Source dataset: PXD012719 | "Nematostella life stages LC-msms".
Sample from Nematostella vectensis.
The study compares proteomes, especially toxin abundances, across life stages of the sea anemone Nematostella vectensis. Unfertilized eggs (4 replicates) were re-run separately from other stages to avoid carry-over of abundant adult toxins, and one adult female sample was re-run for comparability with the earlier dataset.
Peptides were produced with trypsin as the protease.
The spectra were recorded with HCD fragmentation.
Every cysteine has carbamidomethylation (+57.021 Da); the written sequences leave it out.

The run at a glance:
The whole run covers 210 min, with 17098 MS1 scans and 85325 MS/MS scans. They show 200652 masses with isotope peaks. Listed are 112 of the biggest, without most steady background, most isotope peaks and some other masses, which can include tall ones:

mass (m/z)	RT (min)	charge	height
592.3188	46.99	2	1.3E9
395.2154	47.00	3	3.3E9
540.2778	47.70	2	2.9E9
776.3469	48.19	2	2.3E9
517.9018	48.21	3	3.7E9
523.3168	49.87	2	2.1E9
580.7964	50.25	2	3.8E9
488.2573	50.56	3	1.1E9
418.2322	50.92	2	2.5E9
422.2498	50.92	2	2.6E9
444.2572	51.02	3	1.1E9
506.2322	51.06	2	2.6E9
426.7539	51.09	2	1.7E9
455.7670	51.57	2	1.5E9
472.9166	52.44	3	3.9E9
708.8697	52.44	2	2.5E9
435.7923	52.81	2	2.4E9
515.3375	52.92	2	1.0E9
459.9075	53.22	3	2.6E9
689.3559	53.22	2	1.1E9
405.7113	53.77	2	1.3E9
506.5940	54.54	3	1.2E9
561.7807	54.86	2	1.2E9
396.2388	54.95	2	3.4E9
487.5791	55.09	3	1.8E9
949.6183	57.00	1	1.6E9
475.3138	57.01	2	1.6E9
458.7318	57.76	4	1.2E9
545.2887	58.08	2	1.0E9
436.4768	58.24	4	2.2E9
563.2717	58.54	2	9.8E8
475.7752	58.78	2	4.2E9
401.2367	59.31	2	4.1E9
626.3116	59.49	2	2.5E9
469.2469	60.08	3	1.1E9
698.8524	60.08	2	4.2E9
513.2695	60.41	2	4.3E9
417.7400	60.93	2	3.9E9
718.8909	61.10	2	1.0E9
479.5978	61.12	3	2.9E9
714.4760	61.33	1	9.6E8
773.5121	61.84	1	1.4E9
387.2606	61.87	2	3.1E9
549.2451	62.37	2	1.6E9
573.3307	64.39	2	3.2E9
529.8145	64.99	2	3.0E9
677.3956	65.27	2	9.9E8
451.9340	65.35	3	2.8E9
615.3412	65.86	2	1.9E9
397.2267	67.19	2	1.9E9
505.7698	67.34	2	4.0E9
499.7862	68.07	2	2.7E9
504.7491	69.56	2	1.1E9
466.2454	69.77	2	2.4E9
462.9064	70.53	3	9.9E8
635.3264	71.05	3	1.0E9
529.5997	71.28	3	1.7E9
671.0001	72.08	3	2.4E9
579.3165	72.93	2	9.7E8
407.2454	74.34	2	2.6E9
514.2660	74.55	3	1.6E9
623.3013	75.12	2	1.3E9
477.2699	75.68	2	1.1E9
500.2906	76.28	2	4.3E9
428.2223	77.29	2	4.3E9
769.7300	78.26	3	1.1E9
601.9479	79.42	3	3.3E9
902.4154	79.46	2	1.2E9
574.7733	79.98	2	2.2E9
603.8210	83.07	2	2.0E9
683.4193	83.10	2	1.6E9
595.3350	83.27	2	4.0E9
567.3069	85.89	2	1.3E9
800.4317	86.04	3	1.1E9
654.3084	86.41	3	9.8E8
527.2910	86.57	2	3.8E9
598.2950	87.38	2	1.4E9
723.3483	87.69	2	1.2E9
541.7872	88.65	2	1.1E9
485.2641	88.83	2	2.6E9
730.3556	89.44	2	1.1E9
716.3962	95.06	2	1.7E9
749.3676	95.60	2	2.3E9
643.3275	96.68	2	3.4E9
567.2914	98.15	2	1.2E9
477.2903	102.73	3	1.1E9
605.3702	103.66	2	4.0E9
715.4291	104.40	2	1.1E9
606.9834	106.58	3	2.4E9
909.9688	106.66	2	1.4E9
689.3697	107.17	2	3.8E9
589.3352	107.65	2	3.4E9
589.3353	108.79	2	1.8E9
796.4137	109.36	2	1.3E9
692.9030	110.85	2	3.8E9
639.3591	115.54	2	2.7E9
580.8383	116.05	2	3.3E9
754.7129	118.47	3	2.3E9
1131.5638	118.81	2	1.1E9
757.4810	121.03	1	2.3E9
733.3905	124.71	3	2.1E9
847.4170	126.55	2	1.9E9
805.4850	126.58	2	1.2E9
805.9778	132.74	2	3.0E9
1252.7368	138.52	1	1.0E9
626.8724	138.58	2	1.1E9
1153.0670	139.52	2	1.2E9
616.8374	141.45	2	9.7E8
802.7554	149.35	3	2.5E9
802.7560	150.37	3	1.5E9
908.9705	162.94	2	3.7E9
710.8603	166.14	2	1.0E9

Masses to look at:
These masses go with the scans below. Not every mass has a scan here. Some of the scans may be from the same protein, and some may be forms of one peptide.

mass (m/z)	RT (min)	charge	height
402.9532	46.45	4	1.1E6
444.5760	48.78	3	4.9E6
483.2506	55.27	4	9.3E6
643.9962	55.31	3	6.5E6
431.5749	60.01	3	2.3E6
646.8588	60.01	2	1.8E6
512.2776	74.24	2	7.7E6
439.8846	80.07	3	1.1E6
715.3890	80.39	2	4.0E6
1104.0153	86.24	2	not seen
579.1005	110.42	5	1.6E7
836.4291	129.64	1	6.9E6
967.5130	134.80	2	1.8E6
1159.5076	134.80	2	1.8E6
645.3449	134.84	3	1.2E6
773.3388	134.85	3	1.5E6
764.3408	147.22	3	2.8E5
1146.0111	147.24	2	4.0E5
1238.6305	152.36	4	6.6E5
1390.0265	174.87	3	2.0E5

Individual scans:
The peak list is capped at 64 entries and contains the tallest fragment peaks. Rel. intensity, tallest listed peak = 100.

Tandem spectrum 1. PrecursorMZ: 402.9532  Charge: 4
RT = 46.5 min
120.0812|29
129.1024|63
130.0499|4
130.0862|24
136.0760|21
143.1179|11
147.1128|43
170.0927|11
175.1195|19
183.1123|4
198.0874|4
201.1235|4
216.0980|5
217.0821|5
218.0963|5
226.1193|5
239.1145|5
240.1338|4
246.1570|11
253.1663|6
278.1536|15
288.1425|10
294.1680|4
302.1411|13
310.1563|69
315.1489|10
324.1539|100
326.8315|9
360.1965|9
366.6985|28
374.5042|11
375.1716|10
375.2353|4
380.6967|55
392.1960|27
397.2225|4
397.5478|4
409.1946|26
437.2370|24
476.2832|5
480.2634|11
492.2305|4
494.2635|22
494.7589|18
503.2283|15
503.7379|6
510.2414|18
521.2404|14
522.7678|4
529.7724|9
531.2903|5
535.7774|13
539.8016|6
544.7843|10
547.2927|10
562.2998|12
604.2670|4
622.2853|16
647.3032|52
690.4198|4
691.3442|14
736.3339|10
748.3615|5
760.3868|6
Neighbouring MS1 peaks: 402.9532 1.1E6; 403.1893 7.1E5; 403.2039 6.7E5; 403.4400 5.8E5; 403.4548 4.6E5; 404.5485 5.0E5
Assigned peaks: 147.1128 is y(1) +K, 278.1536 is y(2) +M, 392.1960 is y(3) +N, 521.2404 is y(4) +E, 622.2853 is y(5) +T, 736.3339 is y(6) +N, 294.1680 is b(2) +RH, 409.1946 is b(3) +D, 510.2414 is b(4) +T, 647.3032 is b(5) +H, 324.1539 is b(5)^2+, 760.3868 is b(6) +I, 380.6967 is b(6)^2+, 437.2370 is b(7)^2+ +L, 494.2635 is b(8)^2+ +N, 544.7843 is b(9)^2+ +T, 129.1024 is y(1)-H2O, 130.0862 is y(1)-NH3, 375.1716 is y(3)-NH3, 503.2283 is y(4)-H2O, 492.2305 is b(4)-H2O, 315.1489 is b(5)-H2O^2+, 535.7774 is b(9)-H2O^2+, 198.0874 is int NT-H2O, 216.0980 is int NT, 217.0821 is int DT, 239.1145 is int TH
Call: RHDTHILNTENMK
ID confidence: near certain, 99%
Protein: SH3 domain-containing protein (NEMVEDRAFT_v1g246594, A7SPL1)

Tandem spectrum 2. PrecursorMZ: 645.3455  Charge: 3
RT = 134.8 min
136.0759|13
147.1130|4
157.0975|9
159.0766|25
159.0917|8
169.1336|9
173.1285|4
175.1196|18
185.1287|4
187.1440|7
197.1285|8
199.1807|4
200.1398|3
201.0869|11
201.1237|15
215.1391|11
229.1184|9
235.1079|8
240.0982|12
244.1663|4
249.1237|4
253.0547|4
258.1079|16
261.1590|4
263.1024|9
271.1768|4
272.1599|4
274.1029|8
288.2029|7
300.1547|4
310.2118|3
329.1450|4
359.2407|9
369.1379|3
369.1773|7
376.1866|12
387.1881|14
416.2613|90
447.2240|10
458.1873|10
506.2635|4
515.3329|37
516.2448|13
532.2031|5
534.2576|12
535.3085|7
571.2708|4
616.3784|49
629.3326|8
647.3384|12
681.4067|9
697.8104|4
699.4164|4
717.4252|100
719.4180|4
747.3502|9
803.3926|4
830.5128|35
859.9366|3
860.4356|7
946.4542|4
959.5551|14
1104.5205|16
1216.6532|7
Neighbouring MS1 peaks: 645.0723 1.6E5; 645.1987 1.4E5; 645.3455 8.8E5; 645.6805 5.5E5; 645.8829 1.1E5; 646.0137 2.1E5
Assigned peaks: 175.1196 is y(1) +R, 288.2029 is y(2) +L, 359.2407 is y(3) +A, 416.2613 is y(4) +G, 515.3329 is y(5) +V, 616.3784 is y(6) +T, 717.4252 is y(7) +T, 830.5128 is y(8) +I, 959.5551 is y(9) +E, 1216.6532 is y(11) +EQ, 159.0766 is b(2) +SA, 272.1599 is b(3) +L, 387.1881 is b(4) +D, 534.2576 is b(5) +F, 647.3384 is b(6) +L, 1104.5205 is b(10), 271.1768 is y(2)-NH3, 699.4164 is y(7)-H2O, 535.3085 is y(10)-H2O^2+, 369.1773 is b(4)-H2O, 516.2448 is b(5)-H2O, 629.3326 is b(6)-H2O, 244.1663 is a(3), 506.2635 is a(5), 157.0975 is int VG, 173.1285 is int TV-CO, 185.1287 is int AL, 187.1440 is int IT-CO, 197.1285 is int IT-H2O, 201.0869 is int AE, 201.1237 is int TV, 215.1391 is int IT, 229.1184 is int LD, 235.1079 is int DF-CO, 240.0982 is int EQ-H2O, 258.1079 is int EQ, 261.1590 is int FL, 263.1024 is int DF, 300.1547 is int ALD, 329.1450 is int AEQ, 376.1866 is int LDF, 447.2240 is int ALDF, 458.1873 is int AEQE
Call: SALDFLAEQEITTVGALR
ID confidence: near certain, 99%
Protein: Septin-type G domain-containing protein (NEMVEDRAFT_v1g240575, A7RTI7)

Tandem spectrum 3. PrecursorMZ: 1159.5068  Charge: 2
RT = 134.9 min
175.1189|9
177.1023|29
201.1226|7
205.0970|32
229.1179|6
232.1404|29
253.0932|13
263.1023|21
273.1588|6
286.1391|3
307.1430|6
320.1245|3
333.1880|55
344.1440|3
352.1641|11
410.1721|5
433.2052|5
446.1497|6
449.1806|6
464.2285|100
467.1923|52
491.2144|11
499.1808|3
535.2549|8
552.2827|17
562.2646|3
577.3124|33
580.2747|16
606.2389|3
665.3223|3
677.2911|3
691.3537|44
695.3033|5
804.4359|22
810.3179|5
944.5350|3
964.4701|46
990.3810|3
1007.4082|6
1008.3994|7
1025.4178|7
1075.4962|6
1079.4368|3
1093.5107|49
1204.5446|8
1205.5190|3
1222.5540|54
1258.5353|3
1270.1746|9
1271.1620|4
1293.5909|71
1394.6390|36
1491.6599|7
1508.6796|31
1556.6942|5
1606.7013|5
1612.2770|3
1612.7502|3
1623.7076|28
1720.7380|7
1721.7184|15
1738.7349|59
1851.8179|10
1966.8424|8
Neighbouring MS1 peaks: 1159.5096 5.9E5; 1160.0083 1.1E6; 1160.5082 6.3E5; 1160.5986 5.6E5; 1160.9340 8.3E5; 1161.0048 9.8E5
Assigned peaks: 175.1189 is y(1) +R, 232.1404 is y(2) +G, 333.1880 is y(3) +T, 464.2285 is y(4) +M, 577.3124 is y(5) +I, 691.3537 is y(6) +N, 804.4359 is y(7) +L, 964.4701 is y(8) +C, 1093.5107 is y(9) +E, 1222.5540 is y(10) +E, 1293.5909 is y(11) +A, 1394.6390 is y(12) +T, 1508.6796 is y(13) +N, 1623.7076 is y(14) +D, 1738.7349 is y(15) +D, 1851.8179 is y(16) +I, 1966.8424 is y(17) +D, 205.0970 is b(2) +GF, 352.1641 is b(3) +F, 467.1923 is b(4) +D, 580.2747 is b(5) +I, 695.3033 is b(6) +D, 1025.4178 is b(9) +DNT, 1075.4962 is y(9)-H2O, 1204.5446 is y(10)-H2O, 1205.5190 is y(10)-NH3, 1491.6599 is y(13)-NH3, 1720.7380 is y(15)-H2O, 1721.7184 is y(15)-NH3, 449.1806 is b(4)-H2O, 562.2646 is b(5)-H2O, 677.2911 is b(6)-H2O, 1007.4082 is b(9)-H2O, 1008.3994 is b(9)-NH3, 1079.4368 is b(10)-NH3, 177.1023 is a(2), 552.2827 is a(5), 201.1226 is int DI-CO, 229.1179 is int DI, 263.1023 is int FD, 344.1440 is int DID, 410.1721 is int FFD, 446.1497 is int DDNT, 491.2144 is int FDID
Call: GFFDIDDNTAEECLNIMTGR
ID confidence: near certain, 99%
Protein: Septin-type G domain-containing protein (NEMVEDRAFT_v1g240575, A7RTI7)

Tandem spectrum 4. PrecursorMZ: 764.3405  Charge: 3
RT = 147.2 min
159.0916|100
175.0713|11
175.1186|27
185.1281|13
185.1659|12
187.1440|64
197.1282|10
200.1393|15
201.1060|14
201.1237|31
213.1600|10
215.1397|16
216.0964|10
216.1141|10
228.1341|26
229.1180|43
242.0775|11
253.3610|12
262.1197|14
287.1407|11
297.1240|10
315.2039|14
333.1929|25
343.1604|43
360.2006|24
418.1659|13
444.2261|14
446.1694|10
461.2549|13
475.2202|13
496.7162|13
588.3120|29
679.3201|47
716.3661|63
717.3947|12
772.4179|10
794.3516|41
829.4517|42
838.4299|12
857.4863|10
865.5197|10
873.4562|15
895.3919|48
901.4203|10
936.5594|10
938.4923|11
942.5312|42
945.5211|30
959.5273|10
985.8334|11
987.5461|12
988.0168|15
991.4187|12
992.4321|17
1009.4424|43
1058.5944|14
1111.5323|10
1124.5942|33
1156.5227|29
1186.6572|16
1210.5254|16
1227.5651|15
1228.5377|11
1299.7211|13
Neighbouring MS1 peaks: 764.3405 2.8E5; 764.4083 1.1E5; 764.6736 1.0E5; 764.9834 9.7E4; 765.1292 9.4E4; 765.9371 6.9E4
Assigned peaks: 333.1929 is y(2) +WK, 461.2549 is y(3) +Q, 679.3201 is y(5) +SM, 794.3516 is y(6) +D, 895.3919 is y(7) +T, 1009.4424 is y(8) +N, 1156.5227 is y(9) +F, 1227.5651 is y(10) +A, 446.1694 is b(4), 901.4203 is b(8), 444.2261 is y(3)-NH3, 991.4187 is y(8)-H2O, 992.4321 is y(8)-NH3, 496.7162 is y(8)-NH3^2+, 1210.5254 is y(10)-NH3, 242.0775 is b(3)-H2O, 175.0713 is a(2), 343.1604 is int LND, 159.0916 is immonium W
Call: DSGWLNDLYAFNTDSMQWK
ID confidence: near certain, 99%
Protein: SH3 domain-containing protein (NEMVEDRAFT_v1g246594, A7SPL1)

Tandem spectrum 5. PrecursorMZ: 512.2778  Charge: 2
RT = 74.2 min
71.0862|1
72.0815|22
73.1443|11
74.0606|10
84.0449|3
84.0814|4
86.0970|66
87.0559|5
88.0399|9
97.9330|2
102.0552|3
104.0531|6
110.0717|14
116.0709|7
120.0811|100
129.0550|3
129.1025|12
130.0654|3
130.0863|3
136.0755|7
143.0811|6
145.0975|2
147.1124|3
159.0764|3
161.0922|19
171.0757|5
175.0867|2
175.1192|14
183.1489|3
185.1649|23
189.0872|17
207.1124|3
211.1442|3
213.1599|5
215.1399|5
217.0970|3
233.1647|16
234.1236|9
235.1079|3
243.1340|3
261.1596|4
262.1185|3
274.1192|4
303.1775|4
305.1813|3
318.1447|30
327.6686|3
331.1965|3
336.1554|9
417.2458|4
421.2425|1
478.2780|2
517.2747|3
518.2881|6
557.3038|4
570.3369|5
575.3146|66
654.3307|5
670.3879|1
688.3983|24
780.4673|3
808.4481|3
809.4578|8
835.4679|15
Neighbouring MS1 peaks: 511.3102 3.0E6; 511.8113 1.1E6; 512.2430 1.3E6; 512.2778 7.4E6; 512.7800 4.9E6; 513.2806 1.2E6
Assigned peaks: 175.1192 is y(1) +R, 417.2458 is y(3) +LE, 518.2881 is y(4) +T, 575.3146 is y(5) +G, 688.3983 is y(6) +I, 835.4679 is y(7) +F, 189.0872 is b(2) +TS, 336.1554 is b(3) +F, 557.3038 is y(5)-H2O, 670.3879 is y(6)-H2O, 171.0757 is b(2)-H2O, 318.1447 is b(3)-H2O, 74.0606 is a(1), 161.0922 is a(2), 159.0764 is int GT, 207.1124 is int SF-CO, 215.1399 is int TL, 217.0970 is int SF-H2O, 233.1647 is int FI-CO, 235.1079 is int SF, 243.1340 is int LE, 261.1596 is int FI, 84.0449 is immonium E-H2O, 86.0970 is immonium L/I, 102.0552 is immonium E, 120.0811 is immonium F
Call: TSFIGTLER
ID confidence: near certain, 99%
Protein: Septin-type G domain-containing protein (NEMVEDRAFT_v1g240575, A7RTI7)

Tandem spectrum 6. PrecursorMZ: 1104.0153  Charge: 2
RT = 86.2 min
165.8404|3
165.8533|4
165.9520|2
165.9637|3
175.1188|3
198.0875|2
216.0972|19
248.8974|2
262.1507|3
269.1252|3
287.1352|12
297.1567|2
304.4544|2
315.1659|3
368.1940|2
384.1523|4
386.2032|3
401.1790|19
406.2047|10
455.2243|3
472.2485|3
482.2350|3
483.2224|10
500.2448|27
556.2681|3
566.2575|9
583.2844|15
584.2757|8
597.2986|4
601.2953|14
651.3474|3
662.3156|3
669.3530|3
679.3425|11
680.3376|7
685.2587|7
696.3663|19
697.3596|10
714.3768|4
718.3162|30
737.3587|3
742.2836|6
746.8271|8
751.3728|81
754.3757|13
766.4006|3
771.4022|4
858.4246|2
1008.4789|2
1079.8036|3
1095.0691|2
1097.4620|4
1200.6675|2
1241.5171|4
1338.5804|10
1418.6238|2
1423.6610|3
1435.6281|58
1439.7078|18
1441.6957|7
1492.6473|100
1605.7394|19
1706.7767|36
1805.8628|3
Assigned peaks: 175.1188 is y(1) +R, 262.1507 is y(2) +S, 406.2047 is y(4) +GS, 751.3728 is y(7) +PFT, 1097.4620 is y(10) +ACD, 1241.5171 is y(12) +GS, 1338.5804 is y(13) +P, 1435.6281 is y(14) +P, 718.3162 is y(14)^2+, 1492.6473 is y(15) +G, 746.8271 is y(15)^2+, 1605.7394 is y(16) +I, 1706.7767 is y(17) +T, 1805.8628 is y(18) +V, 216.0972 is b(2) +NT, 287.1352 is b(3) +A, 401.1790 is b(4) +N, 500.2448 is b(5) +V, 601.2953 is b(6) +T, 714.3768 is b(7) +I, 771.4022 is b(8) +G, 198.0875 is b(2)-H2O, 269.1252 is b(3)-H2O, 384.1523 is b(4)-NH3, 482.2350 is b(5)-H2O, 483.2224 is b(5)-NH3, 583.2844 is b(6)-H2O, 696.3663 is b(7)-H2O, 754.3757 is b(8)-NH3, 472.2485 is a(5), 297.1567 is int NVT-H2O, 315.1659 is int NVT, 386.2032 is int TANV
Call: NTANVTIGPPGSACDPFTGSSR isolated at M+1
ID confidence: near certain, 99%
Protein: Uncharacterized protein (NEMVEDRAFT_v1g215773, A7SQD4)

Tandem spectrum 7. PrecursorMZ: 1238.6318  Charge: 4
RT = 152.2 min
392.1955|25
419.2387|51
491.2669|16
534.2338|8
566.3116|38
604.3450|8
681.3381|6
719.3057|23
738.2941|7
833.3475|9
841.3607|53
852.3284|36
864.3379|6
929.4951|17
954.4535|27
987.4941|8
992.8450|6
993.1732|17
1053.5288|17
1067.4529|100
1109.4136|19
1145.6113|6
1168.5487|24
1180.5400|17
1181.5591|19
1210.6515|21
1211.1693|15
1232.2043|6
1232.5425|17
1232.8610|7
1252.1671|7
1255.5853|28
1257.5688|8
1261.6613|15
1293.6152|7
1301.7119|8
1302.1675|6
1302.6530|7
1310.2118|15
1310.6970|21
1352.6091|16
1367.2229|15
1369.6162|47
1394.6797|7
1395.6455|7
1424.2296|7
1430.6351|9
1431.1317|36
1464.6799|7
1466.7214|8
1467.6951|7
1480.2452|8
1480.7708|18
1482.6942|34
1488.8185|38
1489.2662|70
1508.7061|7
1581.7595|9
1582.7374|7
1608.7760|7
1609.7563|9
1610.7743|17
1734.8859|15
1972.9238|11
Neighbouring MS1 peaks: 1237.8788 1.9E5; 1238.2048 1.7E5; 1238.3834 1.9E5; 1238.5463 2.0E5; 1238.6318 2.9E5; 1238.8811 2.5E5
Assigned peaks: none
Call: unassigned

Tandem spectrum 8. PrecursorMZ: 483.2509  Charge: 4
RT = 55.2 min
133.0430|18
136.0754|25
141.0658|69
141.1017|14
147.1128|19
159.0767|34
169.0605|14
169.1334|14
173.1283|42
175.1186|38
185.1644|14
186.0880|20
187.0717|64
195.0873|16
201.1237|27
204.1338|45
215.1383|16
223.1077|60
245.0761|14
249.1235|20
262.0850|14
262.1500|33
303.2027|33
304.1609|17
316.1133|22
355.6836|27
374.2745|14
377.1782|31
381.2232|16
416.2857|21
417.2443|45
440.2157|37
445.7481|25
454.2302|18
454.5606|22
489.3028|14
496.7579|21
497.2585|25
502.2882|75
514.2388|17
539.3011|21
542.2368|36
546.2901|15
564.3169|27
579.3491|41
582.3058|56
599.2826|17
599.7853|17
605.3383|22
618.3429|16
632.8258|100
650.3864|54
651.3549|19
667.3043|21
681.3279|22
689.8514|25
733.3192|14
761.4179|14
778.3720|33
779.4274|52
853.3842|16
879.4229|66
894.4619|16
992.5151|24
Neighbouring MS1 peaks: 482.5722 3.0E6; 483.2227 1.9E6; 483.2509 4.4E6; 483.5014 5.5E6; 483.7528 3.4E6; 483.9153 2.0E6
Assigned peaks: 147.1128 is y(1) +K, 374.2745 is y(3) +KV, 489.3028 is y(4) +D, 618.3429 is y(5) +E, 778.3720 is y(6) +C, 879.4229 is y(7) +T, 440.2157 is y(7)^2+, 992.5151 is y(8) +I, 496.7579 is y(8)^2+, 546.2901 is y(9)^2+ +V, 542.2368 is b(5), 249.1235 is a(2), 514.2388 is a(5), 133.0430 is immonium C(cam), 497.2585 is y(8)^2+ iso1
Call: FEGHAPVTVITCEDKVK
ID confidence: near certain, 99%
Protein: Septin-type G domain-containing protein (NEMVEDRAFT_v1g240575, A7RTI7)

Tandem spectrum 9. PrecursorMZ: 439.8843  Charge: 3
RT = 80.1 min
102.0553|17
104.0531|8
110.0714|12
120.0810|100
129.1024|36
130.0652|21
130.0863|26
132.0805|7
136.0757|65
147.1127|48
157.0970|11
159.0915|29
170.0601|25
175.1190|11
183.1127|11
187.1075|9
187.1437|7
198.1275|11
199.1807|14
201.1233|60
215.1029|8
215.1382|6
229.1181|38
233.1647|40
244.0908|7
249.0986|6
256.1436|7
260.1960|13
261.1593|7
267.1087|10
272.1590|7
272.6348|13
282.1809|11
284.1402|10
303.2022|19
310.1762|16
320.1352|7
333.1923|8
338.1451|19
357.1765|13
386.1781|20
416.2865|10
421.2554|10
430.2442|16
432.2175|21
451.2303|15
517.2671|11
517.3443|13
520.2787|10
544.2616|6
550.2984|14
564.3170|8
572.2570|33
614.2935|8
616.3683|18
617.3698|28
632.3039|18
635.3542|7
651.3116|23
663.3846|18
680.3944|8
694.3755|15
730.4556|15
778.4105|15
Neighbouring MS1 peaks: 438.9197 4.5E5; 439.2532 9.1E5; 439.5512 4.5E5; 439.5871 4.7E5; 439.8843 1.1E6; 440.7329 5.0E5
Assigned peaks: 147.1127 is y(1) +K, 333.1923 is y(2) +W, 430.2442 is y(3) +P, 632.3039 is y(5) +DS, 386.1781 is b(3) +NRD, 572.2570 is b(4) +W, 129.1024 is y(1)-H2O, 130.0863 is y(1)-NH3, 614.2935 is y(5)-H2O, 544.2616 is a(4), 159.0915 is immonium W
Call: NRDWLDSPWK isolated at M+1
ID confidence: near certain, 99%
Protein: 2-oxoglutarate dehydrogenase complex component E1 (NEMVEDRAFT_v1g189628, A7SGK7)

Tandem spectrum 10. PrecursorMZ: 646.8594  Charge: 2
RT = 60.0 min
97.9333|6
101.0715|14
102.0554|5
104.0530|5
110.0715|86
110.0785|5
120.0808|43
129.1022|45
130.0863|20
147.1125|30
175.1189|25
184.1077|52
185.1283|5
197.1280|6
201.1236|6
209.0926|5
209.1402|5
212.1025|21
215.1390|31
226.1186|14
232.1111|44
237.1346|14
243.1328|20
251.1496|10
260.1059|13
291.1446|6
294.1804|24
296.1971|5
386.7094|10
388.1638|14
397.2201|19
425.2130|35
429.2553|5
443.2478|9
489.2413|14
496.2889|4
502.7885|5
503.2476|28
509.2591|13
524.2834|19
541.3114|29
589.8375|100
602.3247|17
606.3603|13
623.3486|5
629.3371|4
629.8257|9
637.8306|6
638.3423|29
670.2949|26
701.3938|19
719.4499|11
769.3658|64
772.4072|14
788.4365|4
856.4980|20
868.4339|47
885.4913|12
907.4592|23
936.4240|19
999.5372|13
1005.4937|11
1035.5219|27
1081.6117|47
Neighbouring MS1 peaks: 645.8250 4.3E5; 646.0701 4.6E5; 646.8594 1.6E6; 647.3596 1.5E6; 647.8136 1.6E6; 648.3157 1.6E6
Assigned peaks: 147.1125 is y(1) +K, 294.1804 is y(2) +F, 606.3603 is y(5) +AQL, 719.4499 is y(6) +I, 856.4980 is y(7) +H, 1081.6117 is y(9) +PQ, 541.3114 is y(9)^2+, 589.8375 is y(10)^2+ +P, 212.1025 is b(2) +NP, 999.5372 is b(9), 129.1022 is y(1)-H2O, 130.0863 is y(1)-NH3, 291.1446 is b(3)-H2O, 868.4339 is b(8)-H2O, 184.1077 is a(2), 638.3423 is p-NH3^2+, 185.1283 is int IA, 226.1186 is int PQ, 251.1496 is int HI, 101.0715 is immonium Q, 110.0715 is immonium H, 120.0808 is immonium F
Call: NPPQHIAQLFK
ID confidence: near certain, 99%
Protein: Microbial-type PARG catalytic domain-containing protein (NEMVEDRAFT_v1g209524, A7SB20)

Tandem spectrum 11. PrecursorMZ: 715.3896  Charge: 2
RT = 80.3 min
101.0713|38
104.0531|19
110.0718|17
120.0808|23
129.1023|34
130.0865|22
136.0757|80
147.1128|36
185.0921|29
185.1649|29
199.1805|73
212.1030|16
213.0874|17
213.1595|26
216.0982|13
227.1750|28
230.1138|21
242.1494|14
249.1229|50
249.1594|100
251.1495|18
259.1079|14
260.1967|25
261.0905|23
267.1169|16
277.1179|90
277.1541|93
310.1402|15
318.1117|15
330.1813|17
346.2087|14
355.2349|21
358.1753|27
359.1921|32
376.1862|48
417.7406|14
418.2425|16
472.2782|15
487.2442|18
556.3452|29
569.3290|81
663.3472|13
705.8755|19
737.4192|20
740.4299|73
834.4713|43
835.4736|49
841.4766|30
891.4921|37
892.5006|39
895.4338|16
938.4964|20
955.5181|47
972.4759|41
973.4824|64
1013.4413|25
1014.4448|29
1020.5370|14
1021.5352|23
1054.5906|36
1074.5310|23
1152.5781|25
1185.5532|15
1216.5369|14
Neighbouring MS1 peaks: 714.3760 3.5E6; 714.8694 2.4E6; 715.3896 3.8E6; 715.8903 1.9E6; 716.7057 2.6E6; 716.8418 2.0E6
Assigned peaks: 147.1128 is y(1) +K, 346.2087 is y(3) +AQ, 556.3452 is y(5) +PL, 740.4299 is y(7) +PS, 841.4766 is y(8) +T, 955.5181 is y(9) +N, 1054.5906 is y(10) +V, 277.1179 is b(2) +EF, 376.1862 is b(3) +V, 129.1023 is y(1)-H2O, 130.0865 is y(1)-NH3, 938.4964 is y(9)-NH3, 259.1079 is b(2)-H2O, 358.1753 is b(3)-H2O, 249.1229 is a(2), 101.0713 is immonium Q, 120.0808 is immonium F
Call: EFVVNTPSPLAQK
ID confidence: near certain, 99%
Protein: acyl-CoA oxidase (NEMVEDRAFT_v1g60573, A7SKL5)

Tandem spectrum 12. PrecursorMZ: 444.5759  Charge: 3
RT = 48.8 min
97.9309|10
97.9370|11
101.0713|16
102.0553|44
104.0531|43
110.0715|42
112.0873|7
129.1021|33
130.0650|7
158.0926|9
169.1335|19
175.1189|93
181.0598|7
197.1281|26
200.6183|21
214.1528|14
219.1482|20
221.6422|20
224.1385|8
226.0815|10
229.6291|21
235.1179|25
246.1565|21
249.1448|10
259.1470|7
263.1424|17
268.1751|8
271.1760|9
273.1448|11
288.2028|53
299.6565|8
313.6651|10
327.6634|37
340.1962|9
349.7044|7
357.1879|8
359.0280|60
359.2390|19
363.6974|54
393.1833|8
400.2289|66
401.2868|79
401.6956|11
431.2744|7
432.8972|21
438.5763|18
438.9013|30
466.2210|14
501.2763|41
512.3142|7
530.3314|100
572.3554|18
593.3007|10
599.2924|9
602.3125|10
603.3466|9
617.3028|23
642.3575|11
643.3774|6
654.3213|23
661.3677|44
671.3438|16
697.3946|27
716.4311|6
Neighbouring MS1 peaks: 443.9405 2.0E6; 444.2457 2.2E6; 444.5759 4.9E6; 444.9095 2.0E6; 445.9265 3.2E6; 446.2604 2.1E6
Assigned peaks: 175.1189 is y(1) +R, 288.2028 is y(2) +L, 401.2868 is y(3) +I, 530.3314 is y(4) +E, 661.3677 is y(5) +M, 602.3125 is y(9)^2+, 671.3438 is b(5), 401.6956 is b(6)^2+ +M, 466.2210 is b(7)^2+ +E, 158.0926 is y(1)-NH3, 271.1760 is y(2)-NH3, 512.3142 is y(4)-H2O, 593.3007 is y(9)-H2O^2+, 268.1751 is b(2)-NH3, 263.1424 is b(4)-NH3^2+, 654.3213 is b(5)-NH3, 327.6634 is b(5)-NH3^2+, 393.1833 is b(6)-NH3^2+, 438.5763 is p-H2O^3+, 438.9013 is p-NH3^3+, 101.0713 is immonium Q, 102.0553 is immonium E, 104.0531 is immonium M, 112.0873 is immonium R-NH3
Call: KRQEEMEILR
ID confidence: near certain, 99%
Protein: Septin-type G domain-containing protein (NEMVEDRAFT_v1g240575, A7RTI7)

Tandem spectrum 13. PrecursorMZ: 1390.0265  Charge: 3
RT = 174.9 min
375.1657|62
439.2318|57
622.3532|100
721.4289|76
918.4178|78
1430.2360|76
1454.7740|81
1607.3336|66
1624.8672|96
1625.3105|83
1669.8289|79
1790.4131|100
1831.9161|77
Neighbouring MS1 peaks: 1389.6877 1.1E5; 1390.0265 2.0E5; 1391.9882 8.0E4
Assigned peaks: 622.3532 is y(5), 721.4289 is y(6) +V, 1454.7740 is y(12), 1669.8289 is y(14) +SQ, 918.4178 is b(8), 375.1657 is int PYN
Call: LPYNVTDDPWVAAHNFLEANDLSQMFLDQVVSFIQK isolated at M+3
ID confidence: toss-up, 55%
Protein: Uncharacterized protein (NEMVEDRAFT_v1g215773, A7SQD4), if the peptide is right

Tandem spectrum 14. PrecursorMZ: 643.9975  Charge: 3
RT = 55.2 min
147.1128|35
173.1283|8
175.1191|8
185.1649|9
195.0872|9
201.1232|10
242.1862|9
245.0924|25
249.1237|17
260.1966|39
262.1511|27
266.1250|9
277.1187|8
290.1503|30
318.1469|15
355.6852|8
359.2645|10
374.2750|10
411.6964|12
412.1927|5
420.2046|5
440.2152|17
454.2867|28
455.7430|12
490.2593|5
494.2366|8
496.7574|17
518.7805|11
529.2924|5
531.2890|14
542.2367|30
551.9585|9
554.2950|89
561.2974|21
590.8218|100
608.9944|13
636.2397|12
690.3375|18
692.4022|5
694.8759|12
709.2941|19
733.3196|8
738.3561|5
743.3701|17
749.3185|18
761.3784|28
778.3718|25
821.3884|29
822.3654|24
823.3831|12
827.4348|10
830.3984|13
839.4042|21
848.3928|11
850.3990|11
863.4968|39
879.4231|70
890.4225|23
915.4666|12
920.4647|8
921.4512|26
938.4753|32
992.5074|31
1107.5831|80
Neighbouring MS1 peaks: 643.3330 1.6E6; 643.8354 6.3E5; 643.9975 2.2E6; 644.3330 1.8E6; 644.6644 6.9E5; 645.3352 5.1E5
The same neutral mass as scan 8, at another charge and at about the same time. Shared peaks include that scan's b(5), y(1), y(3), y(6), y(7), y(7)^2+, y(8) and y(8)^2+.
Assigned peaks: 147.1128 is y(1) +K, 374.2750 is y(3) +KV, 778.3718 is y(6) +CED, 879.4231 is y(7) +T, 440.2152 is y(7)^2+, 992.5074 is y(8) +I, 496.7574 is y(8)^2+, 694.8759 is y(12)^2+, 827.4348 is y(15)^2+ +GHA, 551.9585 is y(15)^3+, 277.1187 is b(2) +FE, 542.2367 is b(5) +GHA, 738.3561 is b(7) +PV, 839.4042 is b(8) +T, 420.2046 is b(8)^2+, 938.4753 is b(9) +V, 821.3884 is b(8)-H2O, 920.4647 is b(9)-H2O, 249.1237 is a(2), 266.1250 is int GHA
Call: FEGHAPVTVITCEDKVK
ID confidence: near certain, 99%
Protein: Septin-type G domain-containing protein (NEMVEDRAFT_v1g240575, A7RTI7)

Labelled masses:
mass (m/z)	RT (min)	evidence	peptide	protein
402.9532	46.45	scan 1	RHDTHILNTENMK	SH3 domain-containing protein (A7SPL1)
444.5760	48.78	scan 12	KRQEEMEILR	Septin-type G domain-containing protein (A7RTI7)
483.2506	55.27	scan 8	FEGHAPVTVITCEDKVK	Septin-type G domain-containing protein (A7RTI7)
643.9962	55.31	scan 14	FEGHAPVTVITCEDKVK	Septin-type G domain-containing protein (A7RTI7)
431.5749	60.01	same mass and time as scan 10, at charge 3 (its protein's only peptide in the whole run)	NPPQHIAQLFK	Microbial-type PARG catalytic domain-containing protein (A7SB20) (rests on one peptide)
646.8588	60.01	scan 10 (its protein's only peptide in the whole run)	NPPQHIAQLFK	Microbial-type PARG catalytic domain-containing protein (A7SB20) (rests on one peptide)
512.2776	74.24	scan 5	TSFIGTLER	Septin-type G domain-containing protein (A7RTI7)
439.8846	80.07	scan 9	NRDWLDSPWK isolated at M+1	2-oxoglutarate dehydrogenase complex component E1 (A7SGK7)
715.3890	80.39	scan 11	EFVVNTPSPLAQK	acyl-CoA oxidase (A7SKL5)
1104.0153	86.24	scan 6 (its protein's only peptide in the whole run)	NTANVTIGPPGSACDPFTGSSR isolated at M+1	Uncharacterized protein (A7SQD4) (rests on one peptide)
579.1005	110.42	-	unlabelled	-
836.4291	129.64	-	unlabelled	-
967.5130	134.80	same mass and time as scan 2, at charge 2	SALDFLAEQEITTVGALR	Septin-type G domain-containing protein (A7RTI7)
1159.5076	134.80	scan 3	GFFDIDDNTAEECLNIMTGR	Septin-type G domain-containing protein (A7RTI7)
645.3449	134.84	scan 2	SALDFLAEQEITTVGALR	Septin-type G domain-containing protein (A7RTI7)
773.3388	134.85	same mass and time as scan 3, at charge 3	GFFDIDDNTAEECLNIMTGR	Septin-type G domain-containing protein (A7RTI7)
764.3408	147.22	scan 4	DSGWLNDLYAFNTDSMQWK	SH3 domain-containing protein (A7SPL1)
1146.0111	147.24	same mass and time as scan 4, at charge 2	DSGWLNDLYAFNTDSMQWK	SH3 domain-containing protein (A7SPL1)
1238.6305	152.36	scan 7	unlabelled	-
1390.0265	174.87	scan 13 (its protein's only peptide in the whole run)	LPYNVTDDPWVAAHNFLEANDLSQMFLDQVVSFIQK isolated at M+3 (uncertain)	Uncharacterized protein (A7SQD4), if the peptide is right (rests on one peptide)

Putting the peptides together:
- Scans 1 and 4: 2 peptides of SH3 domain-containing protein (NEMVEDRAFT_v1g246594, A7SPL1). These scans cover residues 112-130 and 230-242 of its 648 residues.
- Scans 2, 3, 5, 8, 12 and 14: 5 peptides of Septin-type G domain-containing protein (NEMVEDRAFT_v1g240575, A7RTI7). These scans cover residues 89-98, 143-151, 190-209, 275-291 and 394-411 of its 439 residues.